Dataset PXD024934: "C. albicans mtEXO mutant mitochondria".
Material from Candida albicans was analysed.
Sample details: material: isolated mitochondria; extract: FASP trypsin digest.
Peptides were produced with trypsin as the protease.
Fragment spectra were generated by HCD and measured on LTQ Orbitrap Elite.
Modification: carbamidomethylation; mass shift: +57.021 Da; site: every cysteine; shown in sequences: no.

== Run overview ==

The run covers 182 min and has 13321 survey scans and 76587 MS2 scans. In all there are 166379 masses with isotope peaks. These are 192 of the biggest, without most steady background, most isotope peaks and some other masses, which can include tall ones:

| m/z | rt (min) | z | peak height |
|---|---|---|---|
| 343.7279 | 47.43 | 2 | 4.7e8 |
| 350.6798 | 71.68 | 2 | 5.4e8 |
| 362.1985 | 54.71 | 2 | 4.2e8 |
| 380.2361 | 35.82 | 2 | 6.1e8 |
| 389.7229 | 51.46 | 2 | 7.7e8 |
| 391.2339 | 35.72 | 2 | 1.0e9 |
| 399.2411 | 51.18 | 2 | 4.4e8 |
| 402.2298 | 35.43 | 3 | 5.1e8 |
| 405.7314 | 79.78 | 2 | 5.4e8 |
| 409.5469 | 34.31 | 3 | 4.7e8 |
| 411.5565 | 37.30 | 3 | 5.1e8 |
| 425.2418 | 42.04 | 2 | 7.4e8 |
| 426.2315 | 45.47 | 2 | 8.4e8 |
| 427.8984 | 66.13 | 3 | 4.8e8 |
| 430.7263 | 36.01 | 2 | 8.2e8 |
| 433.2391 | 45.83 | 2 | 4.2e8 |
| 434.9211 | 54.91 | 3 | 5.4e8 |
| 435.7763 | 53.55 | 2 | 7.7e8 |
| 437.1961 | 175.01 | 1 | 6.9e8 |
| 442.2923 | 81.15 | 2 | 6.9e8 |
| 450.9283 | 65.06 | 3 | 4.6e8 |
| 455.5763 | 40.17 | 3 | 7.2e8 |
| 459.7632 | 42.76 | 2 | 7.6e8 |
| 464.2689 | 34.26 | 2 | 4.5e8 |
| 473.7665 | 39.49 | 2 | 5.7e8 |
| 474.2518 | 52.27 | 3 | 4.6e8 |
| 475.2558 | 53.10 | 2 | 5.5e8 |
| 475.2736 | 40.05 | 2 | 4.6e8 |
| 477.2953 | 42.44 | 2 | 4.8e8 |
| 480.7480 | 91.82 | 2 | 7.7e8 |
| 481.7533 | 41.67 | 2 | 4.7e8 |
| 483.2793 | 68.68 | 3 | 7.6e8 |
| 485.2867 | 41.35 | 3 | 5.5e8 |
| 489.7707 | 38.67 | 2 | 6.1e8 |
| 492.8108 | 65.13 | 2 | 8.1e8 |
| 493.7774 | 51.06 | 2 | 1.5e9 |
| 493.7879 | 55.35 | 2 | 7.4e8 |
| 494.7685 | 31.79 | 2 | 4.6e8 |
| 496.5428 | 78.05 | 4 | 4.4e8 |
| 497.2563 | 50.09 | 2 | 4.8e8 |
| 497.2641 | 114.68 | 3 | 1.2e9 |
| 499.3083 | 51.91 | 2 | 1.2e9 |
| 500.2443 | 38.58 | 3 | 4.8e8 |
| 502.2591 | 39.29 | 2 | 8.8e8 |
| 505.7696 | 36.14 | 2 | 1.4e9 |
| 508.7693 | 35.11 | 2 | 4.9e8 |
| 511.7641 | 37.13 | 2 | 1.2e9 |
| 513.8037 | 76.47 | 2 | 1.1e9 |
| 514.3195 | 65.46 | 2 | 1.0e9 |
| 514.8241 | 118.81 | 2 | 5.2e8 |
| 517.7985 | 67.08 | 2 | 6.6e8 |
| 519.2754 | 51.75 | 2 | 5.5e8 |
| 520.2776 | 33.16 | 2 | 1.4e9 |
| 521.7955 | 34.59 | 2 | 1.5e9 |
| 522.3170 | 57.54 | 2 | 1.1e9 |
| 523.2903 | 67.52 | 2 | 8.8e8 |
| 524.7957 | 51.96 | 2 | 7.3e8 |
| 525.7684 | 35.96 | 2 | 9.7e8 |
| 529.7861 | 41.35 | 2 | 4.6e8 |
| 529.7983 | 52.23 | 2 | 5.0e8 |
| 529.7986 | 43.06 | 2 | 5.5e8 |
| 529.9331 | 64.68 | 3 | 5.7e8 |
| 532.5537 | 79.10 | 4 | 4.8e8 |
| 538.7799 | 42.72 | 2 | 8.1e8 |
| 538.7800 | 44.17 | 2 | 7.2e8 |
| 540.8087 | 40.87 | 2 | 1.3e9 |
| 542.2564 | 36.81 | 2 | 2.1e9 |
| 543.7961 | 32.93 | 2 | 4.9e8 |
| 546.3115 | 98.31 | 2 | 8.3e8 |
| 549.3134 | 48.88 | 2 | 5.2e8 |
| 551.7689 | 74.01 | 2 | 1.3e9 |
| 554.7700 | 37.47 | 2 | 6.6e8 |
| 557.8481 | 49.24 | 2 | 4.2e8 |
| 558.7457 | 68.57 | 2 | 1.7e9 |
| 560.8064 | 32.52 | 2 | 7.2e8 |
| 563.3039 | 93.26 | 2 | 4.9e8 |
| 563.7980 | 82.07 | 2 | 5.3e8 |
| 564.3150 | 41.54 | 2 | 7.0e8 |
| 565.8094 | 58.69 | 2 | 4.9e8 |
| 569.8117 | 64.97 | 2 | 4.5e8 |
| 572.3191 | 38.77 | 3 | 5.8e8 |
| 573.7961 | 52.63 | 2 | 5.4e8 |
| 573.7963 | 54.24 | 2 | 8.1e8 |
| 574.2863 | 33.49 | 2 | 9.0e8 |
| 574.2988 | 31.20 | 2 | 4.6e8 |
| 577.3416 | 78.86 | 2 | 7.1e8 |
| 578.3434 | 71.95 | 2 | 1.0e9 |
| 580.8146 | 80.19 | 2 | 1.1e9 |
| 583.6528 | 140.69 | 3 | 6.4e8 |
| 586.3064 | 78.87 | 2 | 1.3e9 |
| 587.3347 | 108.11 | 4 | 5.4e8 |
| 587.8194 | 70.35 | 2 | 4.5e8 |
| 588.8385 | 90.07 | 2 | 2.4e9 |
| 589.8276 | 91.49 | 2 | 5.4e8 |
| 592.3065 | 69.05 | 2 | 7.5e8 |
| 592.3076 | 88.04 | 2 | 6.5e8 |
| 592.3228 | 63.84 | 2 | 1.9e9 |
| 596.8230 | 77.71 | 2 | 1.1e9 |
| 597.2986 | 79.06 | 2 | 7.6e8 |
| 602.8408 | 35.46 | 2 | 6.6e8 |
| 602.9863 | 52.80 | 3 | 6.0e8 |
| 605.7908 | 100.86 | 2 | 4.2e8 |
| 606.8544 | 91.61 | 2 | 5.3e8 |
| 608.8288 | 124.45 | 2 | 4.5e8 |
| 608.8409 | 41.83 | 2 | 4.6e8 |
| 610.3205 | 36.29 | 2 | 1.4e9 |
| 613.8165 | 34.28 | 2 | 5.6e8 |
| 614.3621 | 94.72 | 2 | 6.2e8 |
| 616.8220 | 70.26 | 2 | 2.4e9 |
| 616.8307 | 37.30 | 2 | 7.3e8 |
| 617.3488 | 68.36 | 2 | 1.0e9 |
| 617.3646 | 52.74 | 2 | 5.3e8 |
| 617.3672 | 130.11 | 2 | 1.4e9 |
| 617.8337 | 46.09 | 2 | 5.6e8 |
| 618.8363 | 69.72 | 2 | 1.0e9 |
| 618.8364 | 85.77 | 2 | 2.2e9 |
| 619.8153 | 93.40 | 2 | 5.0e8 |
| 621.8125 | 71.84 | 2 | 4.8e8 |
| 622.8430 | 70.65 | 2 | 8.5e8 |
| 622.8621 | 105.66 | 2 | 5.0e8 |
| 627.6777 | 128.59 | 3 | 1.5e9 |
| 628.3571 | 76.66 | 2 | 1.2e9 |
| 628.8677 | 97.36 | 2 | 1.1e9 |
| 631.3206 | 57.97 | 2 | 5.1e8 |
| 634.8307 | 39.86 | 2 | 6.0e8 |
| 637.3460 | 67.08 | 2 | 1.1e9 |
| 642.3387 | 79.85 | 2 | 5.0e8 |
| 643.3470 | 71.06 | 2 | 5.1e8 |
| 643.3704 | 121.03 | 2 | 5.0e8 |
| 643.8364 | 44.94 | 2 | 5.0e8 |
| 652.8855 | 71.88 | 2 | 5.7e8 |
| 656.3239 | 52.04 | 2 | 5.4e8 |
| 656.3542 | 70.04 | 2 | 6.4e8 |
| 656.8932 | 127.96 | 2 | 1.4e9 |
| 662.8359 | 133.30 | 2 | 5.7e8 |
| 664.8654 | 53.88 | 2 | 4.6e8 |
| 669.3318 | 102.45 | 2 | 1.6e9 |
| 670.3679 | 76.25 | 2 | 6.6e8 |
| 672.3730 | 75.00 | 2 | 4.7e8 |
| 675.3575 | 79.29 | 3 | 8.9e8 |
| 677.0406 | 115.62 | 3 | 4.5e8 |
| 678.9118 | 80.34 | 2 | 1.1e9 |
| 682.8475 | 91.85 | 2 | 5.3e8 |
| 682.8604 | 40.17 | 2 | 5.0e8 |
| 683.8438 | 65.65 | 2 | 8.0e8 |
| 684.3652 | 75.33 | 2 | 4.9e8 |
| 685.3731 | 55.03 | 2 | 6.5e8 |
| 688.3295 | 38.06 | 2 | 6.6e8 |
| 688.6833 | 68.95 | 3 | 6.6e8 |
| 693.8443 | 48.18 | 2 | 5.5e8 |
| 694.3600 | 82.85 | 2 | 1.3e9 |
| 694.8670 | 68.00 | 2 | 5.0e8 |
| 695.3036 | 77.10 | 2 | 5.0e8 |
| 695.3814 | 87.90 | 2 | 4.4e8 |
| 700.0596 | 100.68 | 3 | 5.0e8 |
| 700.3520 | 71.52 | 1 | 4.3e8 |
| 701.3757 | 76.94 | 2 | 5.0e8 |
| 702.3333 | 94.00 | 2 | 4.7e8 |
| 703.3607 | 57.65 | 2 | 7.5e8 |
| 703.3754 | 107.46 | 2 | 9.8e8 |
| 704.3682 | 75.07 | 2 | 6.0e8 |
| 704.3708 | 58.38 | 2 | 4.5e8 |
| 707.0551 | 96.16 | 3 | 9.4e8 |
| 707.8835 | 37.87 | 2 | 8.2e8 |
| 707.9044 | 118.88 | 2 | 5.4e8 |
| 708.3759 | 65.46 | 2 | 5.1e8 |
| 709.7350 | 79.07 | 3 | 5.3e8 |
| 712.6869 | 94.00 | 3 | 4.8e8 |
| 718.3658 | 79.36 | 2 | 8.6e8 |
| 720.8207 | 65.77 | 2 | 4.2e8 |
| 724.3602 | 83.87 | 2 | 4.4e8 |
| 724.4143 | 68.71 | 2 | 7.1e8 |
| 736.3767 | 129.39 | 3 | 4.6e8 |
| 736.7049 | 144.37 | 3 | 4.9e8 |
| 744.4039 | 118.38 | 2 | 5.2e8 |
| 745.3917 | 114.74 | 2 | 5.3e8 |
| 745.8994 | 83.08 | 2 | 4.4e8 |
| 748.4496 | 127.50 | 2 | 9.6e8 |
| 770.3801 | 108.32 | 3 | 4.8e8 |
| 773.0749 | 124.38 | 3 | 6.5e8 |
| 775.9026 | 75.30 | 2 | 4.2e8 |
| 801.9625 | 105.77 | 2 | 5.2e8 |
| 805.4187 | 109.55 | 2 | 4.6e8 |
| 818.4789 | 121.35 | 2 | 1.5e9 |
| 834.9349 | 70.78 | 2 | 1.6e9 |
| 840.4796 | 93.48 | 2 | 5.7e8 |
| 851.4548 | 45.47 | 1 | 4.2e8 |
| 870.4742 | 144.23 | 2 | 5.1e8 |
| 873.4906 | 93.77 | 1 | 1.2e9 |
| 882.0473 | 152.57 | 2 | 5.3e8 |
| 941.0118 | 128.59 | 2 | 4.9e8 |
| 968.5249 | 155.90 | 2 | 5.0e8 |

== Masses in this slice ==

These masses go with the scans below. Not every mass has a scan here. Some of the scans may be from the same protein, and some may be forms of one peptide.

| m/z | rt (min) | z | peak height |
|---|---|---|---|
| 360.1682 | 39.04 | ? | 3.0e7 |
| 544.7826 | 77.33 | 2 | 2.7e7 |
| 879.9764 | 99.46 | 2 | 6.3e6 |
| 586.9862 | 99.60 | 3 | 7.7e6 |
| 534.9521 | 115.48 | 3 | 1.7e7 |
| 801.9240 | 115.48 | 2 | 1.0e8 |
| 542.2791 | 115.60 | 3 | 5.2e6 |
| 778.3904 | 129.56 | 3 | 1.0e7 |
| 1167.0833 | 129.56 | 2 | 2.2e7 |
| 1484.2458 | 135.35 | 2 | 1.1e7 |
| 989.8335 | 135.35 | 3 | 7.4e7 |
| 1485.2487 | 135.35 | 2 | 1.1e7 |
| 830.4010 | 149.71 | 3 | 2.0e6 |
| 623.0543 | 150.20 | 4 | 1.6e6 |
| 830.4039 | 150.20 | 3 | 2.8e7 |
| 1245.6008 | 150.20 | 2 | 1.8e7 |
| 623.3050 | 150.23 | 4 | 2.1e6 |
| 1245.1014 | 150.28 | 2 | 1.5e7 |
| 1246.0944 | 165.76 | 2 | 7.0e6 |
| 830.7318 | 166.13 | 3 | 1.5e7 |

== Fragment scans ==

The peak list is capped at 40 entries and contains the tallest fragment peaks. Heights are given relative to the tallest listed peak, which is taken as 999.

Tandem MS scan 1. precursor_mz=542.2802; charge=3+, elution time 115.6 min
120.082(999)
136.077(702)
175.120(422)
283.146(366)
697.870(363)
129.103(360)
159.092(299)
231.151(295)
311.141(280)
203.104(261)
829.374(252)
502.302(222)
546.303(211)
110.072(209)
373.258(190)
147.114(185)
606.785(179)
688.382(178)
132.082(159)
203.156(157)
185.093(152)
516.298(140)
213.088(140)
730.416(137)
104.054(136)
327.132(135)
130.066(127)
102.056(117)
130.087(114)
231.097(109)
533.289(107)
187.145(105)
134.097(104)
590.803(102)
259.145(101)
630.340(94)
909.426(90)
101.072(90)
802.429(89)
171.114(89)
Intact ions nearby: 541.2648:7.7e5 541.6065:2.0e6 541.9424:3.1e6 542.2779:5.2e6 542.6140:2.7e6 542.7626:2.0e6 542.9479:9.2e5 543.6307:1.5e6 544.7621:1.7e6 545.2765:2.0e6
Top hit: TETIDVLDAVGSNIR with a sodium ion in place of a proton (+21.982 Da); the site is not settled
Reliability: possible
Explained peaks:
120.082(999) <unknown>
136.077(702) <unknown>
175.120(422) <y1>
283.146(366) <unknown>
697.870(363) <y13(2+)>
129.103(360) <unknown>
159.092(299) <unknown>
231.151(295) <unknown>
311.141(280) <unknown>
203.104(261) <a2>
829.374(252) <unknown>
502.302(222) <unknown>
546.303(211) <y5>
110.072(209) <unknown>
373.258(190) <unknown>
147.114(185) <unknown>
606.785(179) <unknown>
688.382(178) <unknown>
132.082(159) <unknown>
203.156(157) <unknown>
185.093(152) <unknown>
516.298(140) <unknown>
213.088(140) <b2-H2O>
730.416(137) <unknown>
104.054(136) <unknown>
327.132(135) <unknown>
130.066(127) <unknown>
102.056(117) <imm(E)>
130.087(114) <unknown>
231.097(109) <b2>
533.289(107) <y10(2+)>
187.145(105) <unknown>
134.097(104) <unknown>
590.803(102) <y11(2+)>
259.145(101) <unknown>
630.340(94) <unknown>
909.426(90) <b8>
101.072(90) <unknown>
802.429(89) <unknown>
171.114(89) <unknown>

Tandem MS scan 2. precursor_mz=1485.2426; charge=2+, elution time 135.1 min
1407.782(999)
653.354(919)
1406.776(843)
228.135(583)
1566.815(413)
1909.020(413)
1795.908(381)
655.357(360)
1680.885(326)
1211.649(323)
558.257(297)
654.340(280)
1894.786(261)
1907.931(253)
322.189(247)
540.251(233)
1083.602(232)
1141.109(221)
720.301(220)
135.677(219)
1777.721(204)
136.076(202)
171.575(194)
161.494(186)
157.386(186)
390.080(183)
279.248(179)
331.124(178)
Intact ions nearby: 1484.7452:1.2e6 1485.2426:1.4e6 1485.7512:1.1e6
Top hit: NINSEMSGN[+0.9840]IIDLCPVGALTSKPYAFR isolated at M+1
Reliability: unlikely
Lower-ranked matches: NINSEMSGNIIDLCPVGALTSKPYAFR isolated at M+2, unlikely
The extra dalton could be deamidation or an isotope peak.
Explained peaks, assuming the first:
1407.782(999) <y13 M+1>
653.354(919) <y5>
1406.776(843) <y13>
228.135(583) <b2>
1566.815(413) <y14>
1909.020(413) <unknown>
1795.908(381) <unknown>
655.357(360) <unknown>
1680.885(326) <unknown>
1211.649(323) <unknown>
558.257(297) <b5>
654.340(280) <unknown>
1894.786(261) <unknown>
1907.931(253) <unknown>
322.189(247) <y2>
540.251(233) <b5-H2O>
1083.602(232) <unknown>
1141.109(221) <unknown>
720.301(220) <unknown>
135.677(219) <unknown>
1777.721(204) <unknown>
136.076(202) <imm(Y)>
171.575(194) <unknown>
161.494(186) <unknown>
157.386(186) <unknown>
390.080(183) <unknown>
279.248(179) <unknown>
331.124(178) <NSE internal>

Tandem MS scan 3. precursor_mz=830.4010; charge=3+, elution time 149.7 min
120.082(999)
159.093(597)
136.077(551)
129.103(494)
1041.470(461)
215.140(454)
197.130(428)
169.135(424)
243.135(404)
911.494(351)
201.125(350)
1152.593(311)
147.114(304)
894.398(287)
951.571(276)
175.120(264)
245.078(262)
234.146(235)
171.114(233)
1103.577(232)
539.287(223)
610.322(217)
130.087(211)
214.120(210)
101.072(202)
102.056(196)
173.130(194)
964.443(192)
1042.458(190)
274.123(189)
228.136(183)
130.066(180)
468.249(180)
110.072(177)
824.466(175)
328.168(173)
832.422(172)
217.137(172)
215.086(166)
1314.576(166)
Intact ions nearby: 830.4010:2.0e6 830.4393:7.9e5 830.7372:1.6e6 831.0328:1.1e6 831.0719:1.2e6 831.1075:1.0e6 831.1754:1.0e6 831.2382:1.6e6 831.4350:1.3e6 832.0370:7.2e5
Top hit: NGDKFETATWDEALSTIAAAYSK
Reliability: probable
Explained peaks:
120.082(999) <imm(F)>
159.093(597) <imm(W)>
136.077(551) <imm(Y)>
129.103(494) <y1-H2O>
1041.470(461) <unknown>
215.140(454) <unknown>
197.130(428) <unknown>
169.135(424) <unknown>
243.135(404) <unknown>
911.494(351) <y9>
201.125(350) <unknown>
1152.593(311) <unknown>
147.114(304) <y1>
894.398(287) <unknown>
951.571(276) <unknown>
175.120(264) <unknown>
245.078(262) <unknown>
234.146(235) <y2>
171.114(233) <unknown>
1103.577(232) <unknown>
539.287(223) <y5>
610.322(217) <y6>
130.087(211) <y1-NH3>
214.120(210) <AAA internal>
101.072(202) <unknown>
102.056(196) <imm(E)>
173.130(194) <unknown>
964.443(192) <b9>
1042.458(190) <unknown>
274.123(189) <unknown>
228.136(183) <unknown>
130.066(180) <unknown>
468.249(180) <y4>
110.072(177) <unknown>
824.466(175) <y8>
328.168(173) <unknown>
832.422(172) <unknown>
217.137(172) <unknown>
215.086(166) <unknown>
1314.576(166) <unknown>

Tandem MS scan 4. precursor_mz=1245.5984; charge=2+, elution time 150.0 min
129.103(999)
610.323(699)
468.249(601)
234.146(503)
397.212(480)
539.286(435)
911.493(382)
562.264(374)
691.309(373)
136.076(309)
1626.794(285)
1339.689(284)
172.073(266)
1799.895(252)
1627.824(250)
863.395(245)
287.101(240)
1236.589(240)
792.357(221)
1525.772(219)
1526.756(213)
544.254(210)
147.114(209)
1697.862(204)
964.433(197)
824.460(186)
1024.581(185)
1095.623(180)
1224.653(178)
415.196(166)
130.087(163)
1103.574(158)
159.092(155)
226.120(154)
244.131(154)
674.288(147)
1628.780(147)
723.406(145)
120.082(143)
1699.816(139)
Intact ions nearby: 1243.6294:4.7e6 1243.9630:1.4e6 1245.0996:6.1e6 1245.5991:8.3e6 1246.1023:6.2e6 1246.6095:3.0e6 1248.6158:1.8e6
Top hit: NGDKFETATWDEALSTIAAAYSK isolated at M+1
Reliability: confident
Explained peaks:
129.103(999) <y1-H2O>
610.323(699) <y6>
468.249(601) <y4>
234.146(503) <y2>
397.212(480) <y3>
539.286(435) <y5>
911.493(382) <y9>
562.264(374) <b5>
691.309(373) <b6>
136.076(309) <imm(Y)>
1626.794(285) <y15>
1339.689(284) <y13>
172.073(266) <b2>
1799.895(252) <unknown>
1627.824(250) <unknown>
863.395(245) <b8>
287.101(240) <b3>
1236.589(240) <precursor-NH3(2+)>
792.357(221) <b7>
1525.772(219) <y14>
1526.756(213) <unknown>
544.254(210) <b5-H2O>
147.114(209) <y1>
1697.862(204) <y16>
964.433(197) <b9>
824.460(186) <y8>
1024.581(185) <y10>
1095.623(180) <y11>
1224.653(178) <y12>
415.196(166) <b4>
130.087(163) <y1-NH3>
1103.574(158) <unknown>
159.092(155) <imm(W)>
226.120(154) <unknown>
244.131(154) <DK internal>
674.288(147) <b6-NH3>
1628.780(147) <unknown>
723.406(145) <y7>
120.082(143) <imm(F)>
1699.816(139) <unknown>

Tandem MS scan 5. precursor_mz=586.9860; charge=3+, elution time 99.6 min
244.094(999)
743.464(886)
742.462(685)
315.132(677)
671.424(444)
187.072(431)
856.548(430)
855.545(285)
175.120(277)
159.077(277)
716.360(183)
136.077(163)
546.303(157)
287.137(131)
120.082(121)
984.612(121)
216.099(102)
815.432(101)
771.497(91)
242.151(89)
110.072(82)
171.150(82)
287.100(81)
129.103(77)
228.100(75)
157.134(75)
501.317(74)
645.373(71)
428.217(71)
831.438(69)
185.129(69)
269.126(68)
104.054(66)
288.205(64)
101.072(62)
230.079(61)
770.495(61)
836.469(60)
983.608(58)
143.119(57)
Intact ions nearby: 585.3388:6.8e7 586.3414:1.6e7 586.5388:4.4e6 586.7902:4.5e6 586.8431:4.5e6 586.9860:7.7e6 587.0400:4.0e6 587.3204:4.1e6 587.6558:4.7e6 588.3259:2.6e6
Top hit: RTETIDVLDAVGSNIR
Reliability: probable
Explained peaks:
244.094(999) <unknown>
743.464(886) <unknown>
742.462(685) <unknown>
315.132(677) <unknown>
671.424(444) <unknown>
187.072(431) <unknown>
856.548(430) <unknown>
855.545(285) <unknown>
175.120(277) <y1>
159.077(277) <unknown>
716.360(183) <b6>
136.077(163) <unknown>
546.303(157) <y5>
287.137(131) <unknown>
120.082(121) <unknown>
984.612(121) <unknown>
216.099(102) <unknown>
815.432(101) <b7>
771.497(91) <unknown>
242.151(89) <unknown>
110.072(82) <unknown>
171.150(82) <unknown>
287.100(81) <unknown>
129.103(77) <unknown>
228.100(75) <unknown>
157.134(75) <unknown>
501.317(74) <unknown>
645.373(71) <y6>
428.217(71) <unknown>
831.438(69) <y8>
185.129(69) <unknown>
269.126(68) <unknown>
104.054(66) <unknown>
288.205(64) <y2>
101.072(62) <unknown>
230.079(61) <unknown>
770.495(61) <unknown>
836.469(60) <unknown>
983.608(58) <unknown>
143.119(57) <unknown>

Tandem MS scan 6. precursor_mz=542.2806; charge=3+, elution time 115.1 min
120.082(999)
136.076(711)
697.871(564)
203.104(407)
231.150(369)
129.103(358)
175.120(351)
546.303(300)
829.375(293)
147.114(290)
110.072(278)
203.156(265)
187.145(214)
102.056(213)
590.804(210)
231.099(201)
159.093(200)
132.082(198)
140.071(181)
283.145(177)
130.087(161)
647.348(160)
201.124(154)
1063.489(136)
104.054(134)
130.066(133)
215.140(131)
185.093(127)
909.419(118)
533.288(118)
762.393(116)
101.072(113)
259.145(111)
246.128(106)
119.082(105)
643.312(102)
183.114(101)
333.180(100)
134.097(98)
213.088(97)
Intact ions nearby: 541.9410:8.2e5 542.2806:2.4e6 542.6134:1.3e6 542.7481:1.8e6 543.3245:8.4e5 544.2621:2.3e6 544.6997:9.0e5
Top hit: TETIDVLDAVGSNIR + a sodium ion in place of a proton (+21.982 Da) (site open)
Reliability: probable
Explained peaks:
120.082(999) <unknown>
136.076(711) <unknown>
697.871(564) <y13(2+)>
203.104(407) <a2>
231.150(369) <unknown>
129.103(358) <unknown>
175.120(351) <y1>
546.303(300) <y5>
829.375(293) <unknown>
147.114(290) <unknown>
110.072(278) <unknown>
203.156(265) <unknown>
187.145(214) <unknown>
102.056(213) <imm(E)>
590.804(210) <y11(2+)>
231.099(201) <b2>
159.093(200) <unknown>
132.082(198) <unknown>
140.071(181) <unknown>
283.145(177) <unknown>
130.087(161) <unknown>
647.348(160) <y12(2+)>
201.124(154) <unknown>
1063.489(136) <unknown>
104.054(134) <unknown>
130.066(133) <unknown>
215.140(131) <unknown>
185.093(127) <unknown>
909.419(118) <b8>
533.288(118) <y10(2+)>
762.393(116) <y14(2+)>
101.072(113) <unknown>
259.145(111) <unknown>
246.128(106) <unknown>
119.082(105) <unknown>
643.312(102) <unknown>
183.114(101) <unknown>
333.180(100) <unknown>
134.097(98) <unknown>
213.088(97) <b2-H2O>

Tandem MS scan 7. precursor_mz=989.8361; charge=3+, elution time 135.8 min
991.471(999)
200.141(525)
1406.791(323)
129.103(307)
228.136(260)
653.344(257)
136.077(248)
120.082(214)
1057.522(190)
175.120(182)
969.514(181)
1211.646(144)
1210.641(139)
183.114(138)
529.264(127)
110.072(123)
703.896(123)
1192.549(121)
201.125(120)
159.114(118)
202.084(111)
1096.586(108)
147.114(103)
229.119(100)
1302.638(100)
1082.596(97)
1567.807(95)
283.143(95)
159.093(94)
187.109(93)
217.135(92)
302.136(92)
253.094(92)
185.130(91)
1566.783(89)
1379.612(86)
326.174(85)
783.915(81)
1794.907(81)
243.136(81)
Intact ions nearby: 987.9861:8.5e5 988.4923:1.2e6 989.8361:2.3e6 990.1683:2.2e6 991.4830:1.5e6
Top hit: NINSEMSGNIIDLCPVGALTSKPYAFR
Reliability: probable
Explained peaks:
991.471(999) <unknown>
200.141(525) <a2>
1406.791(323) <y13>
129.103(307) <unknown>
228.136(260) <b2>
653.344(257) <y5>
136.077(248) <imm(Y)>
120.082(214) <imm(F)>
1057.522(190) <unknown>
175.120(182) <y1>
969.514(181) <y8>
1211.646(144) <y11 M+1>
1210.641(139) <y11>
183.114(138) <unknown>
529.264(127) <unknown>
110.072(123) <unknown>
703.896(123) <y13(2+)>
1192.549(121) <unknown>
201.125(120) <ID-CO internal>
159.114(118) <unknown>
202.084(111) <NS internal>
1096.586(108) <y20(2+)>
147.114(103) <unknown>
229.119(100) <ID internal>
1302.638(100) <unknown>
1082.596(97) <y9>
1567.807(95) <unknown>
283.143(95) <unknown>
159.093(94) <unknown>
187.109(93) <unknown>
217.135(92) <unknown>
302.136(92) <unknown>
253.094(92) <unknown>
185.130(91) <AL internal>
1566.783(89) <unknown>
1379.612(86) <unknown>
326.174(85) <unknown>
783.915(81) <y14(2+)>
1794.907(81) <y16>
243.136(81) <unknown>

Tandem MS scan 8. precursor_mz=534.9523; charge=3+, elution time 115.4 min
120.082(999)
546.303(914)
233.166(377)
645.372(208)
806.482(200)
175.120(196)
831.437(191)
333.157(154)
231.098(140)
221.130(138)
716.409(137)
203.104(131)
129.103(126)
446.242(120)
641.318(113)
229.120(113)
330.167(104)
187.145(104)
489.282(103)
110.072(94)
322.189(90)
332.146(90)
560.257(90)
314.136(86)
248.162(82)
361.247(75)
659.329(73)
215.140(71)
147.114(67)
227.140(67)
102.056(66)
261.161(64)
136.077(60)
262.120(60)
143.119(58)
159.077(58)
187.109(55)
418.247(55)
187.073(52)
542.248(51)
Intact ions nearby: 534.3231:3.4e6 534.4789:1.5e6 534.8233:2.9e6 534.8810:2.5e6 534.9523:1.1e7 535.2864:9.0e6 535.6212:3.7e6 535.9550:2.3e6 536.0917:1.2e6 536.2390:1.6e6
Relative to scan 6, this peptide measures about 21.98 Da lighter. Shared peaks include that scan's b2, y1 and y5.
Top hit: TETIDVLDAVGSNIR
Reliability: confident
Explained peaks:
120.082(999) <unknown>
546.303(914) <y5>
233.166(377) <unknown>
645.372(208) <y6>
806.482(200) <unknown>
175.120(196) <y1>
831.437(191) <y8>
333.157(154) <unknown>
231.098(140) <b2>
221.130(138) <unknown>
716.409(137) <y7>
203.104(131) <a2>
129.103(126) <unknown>
446.242(120) <unknown>
641.318(113) <b6-H2O>
229.120(113) <ID internal>
330.167(104) <TID internal>
187.145(104) <TI-CO internal>
489.282(103) <y4>
110.072(94) <unknown>
322.189(90) <unknown>
332.146(90) <b3>
560.257(90) <b5>
314.136(86) <b3-H2O>
248.162(82) <unknown>
361.247(75) <unknown>
659.329(73) <b6>
215.140(71) <TI internal>
147.114(67) <unknown>
227.140(67) <unknown>
102.056(66) <imm(E)>
261.161(64) <unknown>
136.077(60) <unknown>
262.120(60) <unknown>
143.119(58) <unknown>
159.077(58) <DA-CO internal>
187.109(55) <unknown>
418.247(55) <unknown>
187.073(52) <DA internal>
542.248(51) <b5-H2O>

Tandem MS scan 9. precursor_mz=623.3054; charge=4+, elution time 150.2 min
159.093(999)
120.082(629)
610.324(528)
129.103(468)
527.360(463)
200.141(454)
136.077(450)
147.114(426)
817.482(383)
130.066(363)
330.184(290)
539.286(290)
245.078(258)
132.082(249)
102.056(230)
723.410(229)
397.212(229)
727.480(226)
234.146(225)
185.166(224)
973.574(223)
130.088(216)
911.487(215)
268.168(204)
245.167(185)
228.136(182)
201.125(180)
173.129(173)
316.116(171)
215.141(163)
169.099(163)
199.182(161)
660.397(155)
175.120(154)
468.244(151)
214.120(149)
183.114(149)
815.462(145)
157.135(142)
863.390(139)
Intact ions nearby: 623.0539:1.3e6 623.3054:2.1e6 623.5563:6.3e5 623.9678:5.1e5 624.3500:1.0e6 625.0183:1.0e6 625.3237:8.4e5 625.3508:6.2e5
Top hit: NGDKFETATWDEALSTIAAAYSK isolated at M+1
Reliability: probable
Explained peaks:
159.093(999) <imm(W)>
120.082(629) <imm(F)>
610.324(528) <y6>
129.103(468) <y1-H2O>
527.360(463) <unknown>
200.141(454) <unknown>
136.077(450) <imm(Y)>
147.114(426) <y1>
817.482(383) <unknown>
130.066(363) <unknown>
330.184(290) <unknown>
539.286(290) <y5>
245.078(258) <DE internal>
132.082(249) <unknown>
102.056(230) <imm(E)>
723.410(229) <y7>
397.212(229) <y3>
727.480(226) <unknown>
234.146(225) <y2>
185.166(224) <unknown>
973.574(223) <unknown>
130.088(216) <y1-NH3>
911.487(215) <y9>
268.168(204) <unknown>
245.167(185) <unknown>
228.136(182) <unknown>
201.125(180) <LS internal>
173.129(173) <LS-CO internal>
316.116(171) <DEA internal>
215.141(163) <TI internal>
169.099(163) <unknown>
199.182(161) <unknown>
660.397(155) <unknown>
175.120(154) <unknown>
468.244(151) <y4>
214.120(149) <AAA internal>
183.114(149) <LS-H2O internal>
815.462(145) <unknown>
157.135(142) <unknown>
863.390(139) <b8>

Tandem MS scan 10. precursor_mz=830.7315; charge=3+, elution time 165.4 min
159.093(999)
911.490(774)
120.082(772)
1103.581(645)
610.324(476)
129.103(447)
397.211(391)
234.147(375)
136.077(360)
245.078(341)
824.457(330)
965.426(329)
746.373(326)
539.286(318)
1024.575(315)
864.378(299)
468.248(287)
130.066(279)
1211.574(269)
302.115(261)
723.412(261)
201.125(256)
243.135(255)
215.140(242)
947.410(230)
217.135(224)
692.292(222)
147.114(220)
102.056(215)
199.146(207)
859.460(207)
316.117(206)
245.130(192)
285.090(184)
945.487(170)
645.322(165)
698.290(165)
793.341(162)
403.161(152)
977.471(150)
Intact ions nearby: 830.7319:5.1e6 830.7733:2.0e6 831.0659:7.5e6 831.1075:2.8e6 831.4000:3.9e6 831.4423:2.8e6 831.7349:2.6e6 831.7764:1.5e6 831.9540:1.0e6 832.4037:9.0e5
Relative to scan 3, the neutral mass is about 0.99 Da heavier. Shared peaks include that scan's y1, y2, y4, y5, y6, y8 and y9. Shifted by that mass: that scan's b9 to 965.426.
Top hit: N[+0.9840]GDKFETATWDEALSTIAAAYSK
Reliability: probable
Explained peaks:
159.093(999) <imm(W)>
911.490(774) <y9>
120.082(772) <imm(F)>
1103.581(645) <unknown>
610.324(476) <y6>
129.103(447) <y1-H2O>
397.211(391) <y3>
234.147(375) <y2>
136.077(360) <imm(Y)>
245.078(341) <DE internal>
824.457(330) <y8>
965.426(329) <b9>
746.373(326) <unknown>
539.286(318) <y5>
1024.575(315) <y10>
864.378(299) <b8>
468.248(287) <y4>
130.066(279) <unknown>
1211.574(269) <unknown>
302.115(261) <WD internal>
723.412(261) <y7>
201.125(256) <LS internal>
243.135(255) <unknown>
215.140(242) <TI internal>
947.410(230) <b9-H2O>
217.135(224) <unknown>
692.292(222) <b6>
147.114(220) <y1>
102.056(215) <imm(E)>
199.146(207) <unknown>
859.460(207) <unknown>
316.117(206) <DEA internal>
245.130(192) <unknown>
285.090(184) <unknown>
945.487(170) <unknown>
645.322(165) <unknown>
698.290(165) <b12(2+)>
793.341(162) <b7>
403.161(152) <TWD internal>
977.471(150) <unknown>

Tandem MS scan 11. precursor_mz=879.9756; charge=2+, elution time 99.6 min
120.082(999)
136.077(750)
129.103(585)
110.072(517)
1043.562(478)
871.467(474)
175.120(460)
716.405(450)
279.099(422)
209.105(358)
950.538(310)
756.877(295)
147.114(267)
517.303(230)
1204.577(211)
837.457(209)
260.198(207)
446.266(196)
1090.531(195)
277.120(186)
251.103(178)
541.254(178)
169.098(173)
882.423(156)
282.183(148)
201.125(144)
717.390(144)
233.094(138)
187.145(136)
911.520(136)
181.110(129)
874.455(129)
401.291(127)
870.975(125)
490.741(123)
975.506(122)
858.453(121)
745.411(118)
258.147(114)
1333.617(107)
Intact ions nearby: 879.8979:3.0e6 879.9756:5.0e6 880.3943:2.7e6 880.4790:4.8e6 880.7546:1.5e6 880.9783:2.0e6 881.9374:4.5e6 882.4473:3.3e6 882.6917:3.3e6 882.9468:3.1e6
Top hit: RTETIDVLDAVGSNIR
Reliability: possible
Explained peaks:
120.082(999) <unknown>
136.077(750) <unknown>
129.103(585) <unknown>
110.072(517) <unknown>
1043.562(478) <unknown>
871.467(474) <precursor-NH3(2+)>
175.120(460) <y1>
716.405(450) <y7>
279.099(422) <unknown>
209.105(358) <unknown>
950.538(310) <unknown>
756.877(295) <unknown>
147.114(267) <unknown>
517.303(230) <unknown>
1204.577(211) <unknown>
837.457(209) <unknown>
260.198(207) <unknown>
446.266(196) <unknown>
1090.531(195) <unknown>
277.120(186) <unknown>
251.103(178) <unknown>
541.254(178) <unknown>
169.098(173) <unknown>
882.423(156) <unknown>
282.183(148) <unknown>
201.125(144) <unknown>
717.390(144) <unknown>
233.094(138) <unknown>
187.145(136) <unknown>
911.520(136) <unknown>
181.110(129) <unknown>
874.455(129) <unknown>
401.291(127) <unknown>
870.975(125) <precursor-H2O(2+)>
490.741(123) <unknown>
975.506(122) <unknown>
858.453(121) <unknown>
745.411(118) <unknown>
258.147(114) <unknown>
1333.617(107) <unknown>
Likely interfering peptide: YDFENDTEEVAGELK/2 at m/z 879.89, with y1 147.114, y2 260.198, b2 279.099, y7 745.411, y8 874.455, y10 1090.531, y11 1204.577, y12 1333.617

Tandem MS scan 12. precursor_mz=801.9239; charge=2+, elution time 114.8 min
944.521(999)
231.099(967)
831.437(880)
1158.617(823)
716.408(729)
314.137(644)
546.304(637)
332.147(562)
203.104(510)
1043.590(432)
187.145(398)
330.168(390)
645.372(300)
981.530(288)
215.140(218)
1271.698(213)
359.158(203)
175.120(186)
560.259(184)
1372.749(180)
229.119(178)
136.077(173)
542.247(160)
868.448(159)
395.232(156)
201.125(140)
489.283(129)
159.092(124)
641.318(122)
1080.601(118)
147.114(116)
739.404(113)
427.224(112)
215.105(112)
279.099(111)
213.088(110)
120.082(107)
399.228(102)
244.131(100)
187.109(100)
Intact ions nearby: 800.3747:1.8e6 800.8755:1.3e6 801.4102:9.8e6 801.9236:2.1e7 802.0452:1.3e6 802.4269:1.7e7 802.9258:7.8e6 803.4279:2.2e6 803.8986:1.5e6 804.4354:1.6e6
Same neutral mass as scan 8, at another charge. Shared peaks include scan 8's b3, b5, y1, y4, y5, y6, y7 and y8.
Top hit: TETIDVLDAVGSNIR
Reliability: confident
Explained peaks:
944.521(999) <y9>
231.099(967) <b2>
831.437(880) <y8>
1158.617(823) <y11>
716.408(729) <y7>
314.137(644) <b3-H2O>
546.304(637) <y5>
332.147(562) <b3>
203.104(510) <a2>
1043.590(432) <y10>
187.145(398) <TI-CO internal>
330.168(390) <TID internal>
645.372(300) <y6>
981.530(288) <unknown>
215.140(218) <TI internal>
1271.698(213) <y12>
359.158(203) <unknown>
175.120(186) <y1>
560.259(184) <b5>
1372.749(180) <y13>
229.119(178) <ID internal>
136.077(173) <unknown>
542.247(160) <b5-H2O>
868.448(159) <unknown>
395.232(156) <unknown>
201.125(140) <ID-CO internal>
489.283(129) <y4>
159.092(124) <unknown>
641.318(122) <b6-H2O>
1080.601(118) <unknown>
147.114(116) <unknown>
739.404(113) <unknown>
427.224(112) <b4-H2O>
215.105(112) <DV internal>
279.099(111) <unknown>
213.088(110) <b2-H2O>
120.082(107) <unknown>
399.228(102) <VLDA internal>
244.131(100) <unknown>
187.109(100) <DV-CO internal>
Likely interfering peptide: SGVDYVIESTGVFTK/2 at m/z 801.41, with y1 147.114, b3 244.131, b4 359.158, y3 395.232, y7 739.404, y8 868.448, y9 981.530, y10 1080.601

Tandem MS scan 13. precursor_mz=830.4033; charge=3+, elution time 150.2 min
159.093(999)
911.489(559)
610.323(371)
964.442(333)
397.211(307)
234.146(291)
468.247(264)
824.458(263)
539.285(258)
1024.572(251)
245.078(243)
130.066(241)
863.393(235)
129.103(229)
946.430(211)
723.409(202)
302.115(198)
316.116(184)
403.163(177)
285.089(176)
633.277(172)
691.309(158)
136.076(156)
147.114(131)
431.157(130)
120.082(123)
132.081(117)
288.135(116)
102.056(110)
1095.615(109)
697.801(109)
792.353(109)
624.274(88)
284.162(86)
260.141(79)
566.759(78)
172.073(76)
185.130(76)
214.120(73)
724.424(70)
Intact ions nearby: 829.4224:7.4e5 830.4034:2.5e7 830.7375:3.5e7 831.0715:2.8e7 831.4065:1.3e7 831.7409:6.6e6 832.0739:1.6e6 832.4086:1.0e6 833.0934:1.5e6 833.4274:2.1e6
Same precursor as scan 3. Recurring here: scan 3's b9, y1, y2, y4, y5, y6, y8 and y9.
Top hit: NGDKFETATWDEALSTIAAAYSK
Reliability: confident
Explained peaks:
159.093(999) <imm(W)>
911.489(559) <y9>
610.323(371) <y6>
964.442(333) <b9>
397.211(307) <y3>
234.146(291) <y2>
468.247(264) <y4>
824.458(263) <y8>
539.285(258) <y5>
1024.572(251) <y10>
245.078(243) <DE internal>
130.066(241) <unknown>
863.393(235) <b8>
129.103(229) <y1-H2O>
946.430(211) <b9-H2O>
723.409(202) <y7>
302.115(198) <WD internal>
316.116(184) <DEA internal>
403.163(177) <TWD internal>
285.089(176) <unknown>
633.277(172) <b11(2+)>
691.309(158) <b6>
136.076(156) <imm(Y)>
147.114(131) <y1>
431.157(130) <WDE internal>
120.082(123) <imm(F)>
132.081(117) <unknown>
288.135(116) <TW internal>
102.056(110) <imm(E)>
1095.615(109) <y11>
697.801(109) <b12(2+)>
792.353(109) <b7>
624.274(88) <b11-H2O(2+)>
284.162(86) <unknown>
260.141(79) <TW-CO internal>
566.759(78) <b10-H2O(2+)>
172.073(76) <b2>
185.130(76) <AL internal>
214.120(73) <AAA internal>
724.424(70) <unknown>

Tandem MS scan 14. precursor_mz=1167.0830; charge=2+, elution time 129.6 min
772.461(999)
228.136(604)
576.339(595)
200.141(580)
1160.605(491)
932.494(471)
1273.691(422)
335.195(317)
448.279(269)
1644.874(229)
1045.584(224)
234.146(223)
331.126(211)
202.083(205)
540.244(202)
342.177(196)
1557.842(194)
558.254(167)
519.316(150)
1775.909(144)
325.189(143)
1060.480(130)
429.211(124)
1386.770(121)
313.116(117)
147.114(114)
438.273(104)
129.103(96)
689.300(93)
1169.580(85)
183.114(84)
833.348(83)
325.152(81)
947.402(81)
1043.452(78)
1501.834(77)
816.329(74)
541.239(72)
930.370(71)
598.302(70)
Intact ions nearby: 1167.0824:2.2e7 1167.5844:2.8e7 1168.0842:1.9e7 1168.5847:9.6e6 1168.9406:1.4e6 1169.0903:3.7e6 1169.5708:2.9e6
Top hit: NINSEMSGNIIDLCPVGALTSK
Reliability: confident
Explained peaks:
772.461(999) <y8>
228.136(604) <b2>
576.339(595) <y6>
200.141(580) <a2>
1160.605(491) <y11>
932.494(471) <y9>
1273.691(422) <y12>
335.195(317) <y3>
448.279(269) <y4>
1644.874(229) <y16>
1045.584(224) <y10>
234.146(223) <y2>
331.126(211) <NSE internal>
202.083(205) <NS internal>
540.244(202) <b5-H2O>
342.177(196) <b3>
1557.842(194) <y15>
558.254(167) <b5>
519.316(150) <y5>
1775.909(144) <y17>
325.189(143) <PVGA internal>
1060.480(130) <b10>
429.211(124) <b4>
1386.770(121) <y13>
313.116(117) <NSE-H2O internal>
147.114(114) <y1>
438.273(104) <PVGAL internal>
129.103(96) <y1-H2O>
689.300(93) <b6>
1169.580(85) <unknown>
183.114(84) <unknown>
833.348(83) <b8>
325.152(81) <b3-NH3>
947.402(81) <b9>
1043.452(78) <b10-NH3>
1501.834(77) <unknown>
816.329(74) <b8-NH3>
541.239(72) <unknown>
930.370(71) <b9-NH3>
598.302(70) <unknown>

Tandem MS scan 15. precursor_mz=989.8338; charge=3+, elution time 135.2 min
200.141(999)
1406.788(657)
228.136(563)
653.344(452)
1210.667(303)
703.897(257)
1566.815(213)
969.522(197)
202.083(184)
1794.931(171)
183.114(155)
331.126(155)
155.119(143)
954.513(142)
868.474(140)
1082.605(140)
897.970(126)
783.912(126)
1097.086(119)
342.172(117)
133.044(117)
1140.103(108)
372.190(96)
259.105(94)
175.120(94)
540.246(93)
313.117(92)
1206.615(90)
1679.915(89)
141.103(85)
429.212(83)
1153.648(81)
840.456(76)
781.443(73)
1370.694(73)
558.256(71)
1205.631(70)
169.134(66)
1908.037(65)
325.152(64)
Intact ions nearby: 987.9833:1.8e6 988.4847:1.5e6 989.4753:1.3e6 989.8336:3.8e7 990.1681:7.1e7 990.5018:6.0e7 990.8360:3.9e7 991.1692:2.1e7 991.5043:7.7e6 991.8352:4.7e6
The same precursor as scan 7. The peaks in common include that scan's y5, y8, y9, y11, y13, y13(2+), y14(2+) and y16.
Top hit: NINSEMSGNIIDLCPVGALTSKPYAFR
Reliability: confident
Explained peaks:
200.141(999) <a2>
1406.788(657) <y13>
228.136(563) <b2>
653.344(452) <y5>
1210.667(303) <y11>
703.897(257) <y13(2+)>
1566.815(213) <y14>
969.522(197) <y8>
202.083(184) <NS internal>
1794.931(171) <y16>
183.114(155) <unknown>
331.126(155) <NSE internal>
155.119(143) <unknown>
954.513(142) <y17(2+)>
868.474(140) <y7>
1082.605(140) <y9>
897.970(126) <y16(2+)>
783.912(126) <y14(2+)>
1097.086(119) <unknown>
342.172(117) <unknown>
133.044(117) <imm(C(cam))>
1140.103(108) <y21(2+)>
372.190(96) <SGNI internal>
259.105(94) <SGN internal>
175.120(94) <y1>
540.246(93) <b5-H2O>
313.117(92) <NSE-H2O internal>
1206.615(90) <b23(2+)>
1679.915(89) <y15>
141.103(85) <unknown>
429.212(83) <b4>
1153.648(81) <y10>
840.456(76) <y15(2+)>
781.443(73) <y6>
1370.694(73) <y25(2+)>
558.256(71) <b5>
1205.631(70) <y22(2+)>
169.134(66) <unknown>
1908.037(65) <unknown>
325.152(64) <b3-NH3>

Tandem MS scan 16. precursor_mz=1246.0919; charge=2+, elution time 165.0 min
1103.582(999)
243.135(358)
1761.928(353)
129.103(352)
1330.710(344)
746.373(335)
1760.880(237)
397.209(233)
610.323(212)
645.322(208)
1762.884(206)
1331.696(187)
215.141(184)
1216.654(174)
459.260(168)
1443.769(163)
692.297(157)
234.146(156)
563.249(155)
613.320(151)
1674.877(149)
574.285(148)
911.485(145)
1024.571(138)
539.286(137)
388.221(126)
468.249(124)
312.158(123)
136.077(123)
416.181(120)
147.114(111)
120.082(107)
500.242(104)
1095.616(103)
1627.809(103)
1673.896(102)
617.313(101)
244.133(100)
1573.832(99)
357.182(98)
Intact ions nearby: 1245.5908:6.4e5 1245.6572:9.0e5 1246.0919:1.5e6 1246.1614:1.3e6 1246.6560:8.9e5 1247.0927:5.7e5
Top hit: N[+0.9840]GDKFETATWDEALSTIAAAYSK isolated at M+1
Reliability: probable
Explained peaks:
1103.582(999) <unknown>
243.135(358) <unknown>
1761.928(353) <unknown>
129.103(352) <y1-H2O>
1330.710(344) <unknown>
746.373(335) <unknown>
1760.880(237) <unknown>
397.209(233) <y3>
610.323(212) <y6>
645.322(208) <unknown>
1762.884(206) <unknown>
1331.696(187) <unknown>
215.141(184) <unknown>
1216.654(174) <unknown>
459.260(168) <unknown>
1443.769(163) <unknown>
692.297(157) <b6>
234.146(156) <y2>
563.249(155) <b5>
613.320(151) <unknown>
1674.877(149) <unknown>
574.285(148) <unknown>
911.485(145) <y9>
1024.571(138) <y10>
539.286(137) <y5>
388.221(126) <unknown>
468.249(124) <y4>
312.158(123) <unknown>
136.077(123) <imm(Y)>
416.181(120) <b4>
147.114(111) <y1>
120.082(107) <imm(F)>
500.242(104) <unknown>
1095.616(103) <y11>
1627.809(103) <unknown>
1673.896(102) <unknown>
617.313(101) <unknown>
244.133(100) <unknown>
1573.832(99) <unknown>
357.182(98) <unknown>

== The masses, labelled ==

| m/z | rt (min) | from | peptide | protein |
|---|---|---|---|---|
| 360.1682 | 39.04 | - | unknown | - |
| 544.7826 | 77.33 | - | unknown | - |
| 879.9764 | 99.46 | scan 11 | RTETIDVLDAVGSNIR (uncertain) | CAALFM_CR10140WA, if the peptide is right |
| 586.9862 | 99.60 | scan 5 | RTETIDVLDAVGSNIR | CAALFM_CR10140WA |
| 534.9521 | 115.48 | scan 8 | TETIDVLDAVGSNIR | CAALFM_CR10140WA |
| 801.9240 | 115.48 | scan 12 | TETIDVLDAVGSNIR | CAALFM_CR10140WA |
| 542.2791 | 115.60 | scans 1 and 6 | TETIDVLDAVGSNIR with a sodium ion in place of a proton (+21.982 Da); the site is not settled | CAALFM_CR10140WA |
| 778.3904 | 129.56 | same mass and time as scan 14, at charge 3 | NINSEMSGNIIDLCPVGALTSK | CAALFM_CR10140WA |
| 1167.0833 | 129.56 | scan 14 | NINSEMSGNIIDLCPVGALTSK | CAALFM_CR10140WA |
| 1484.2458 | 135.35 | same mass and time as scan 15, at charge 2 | NINSEMSGNIIDLCPVGALTSKPYAFR | CAALFM_CR10140WA |
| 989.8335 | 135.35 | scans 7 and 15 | NINSEMSGNIIDLCPVGALTSKPYAFR | CAALFM_CR10140WA |
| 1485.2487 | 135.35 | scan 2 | NINSEMSGN[+0.9840]IIDLCPVGALTSKPYAFR isolated at M+1 (only a guess) | CAALFM_CR10140WA, if the peptide is right |
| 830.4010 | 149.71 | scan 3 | NGDKFETATWDEALSTIAAAYSK | CAALFM_CR10140WA |
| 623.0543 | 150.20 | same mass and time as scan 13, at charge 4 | NGDKFETATWDEALSTIAAAYSK | CAALFM_CR10140WA |
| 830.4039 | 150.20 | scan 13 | NGDKFETATWDEALSTIAAAYSK | CAALFM_CR10140WA |
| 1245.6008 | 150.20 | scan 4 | NGDKFETATWDEALSTIAAAYSK isolated at M+1 | CAALFM_CR10140WA |
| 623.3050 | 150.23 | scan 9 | NGDKFETATWDEALSTIAAAYSK isolated at M+1 | CAALFM_CR10140WA |
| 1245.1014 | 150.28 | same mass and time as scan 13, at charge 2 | NGDKFETATWDEALSTIAAAYSK | CAALFM_CR10140WA |
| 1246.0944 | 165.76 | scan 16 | N[+0.9840]GDKFETATWDEALSTIAAAYSK isolated at M+1 | CAALFM_CR10140WA |
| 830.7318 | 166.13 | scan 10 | N[+0.9840]GDKFETATWDEALSTIAAAYSK | CAALFM_CR10140WA |

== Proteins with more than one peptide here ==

- Scans 3, 4, 5, 6, 7, 8, 9, 10, 12, 13, 14, 15 and 16: 5 peptides of NADH-ubiquinone oxidoreductase 78 kDa subunit, mitochondrial (CAALFM_CR10140WA, A0A1D8PU51). These scans cover residues 209-235, 243-258 and 305-327 of its 720 residues. Scans 1, 2 and 11 may belong here too.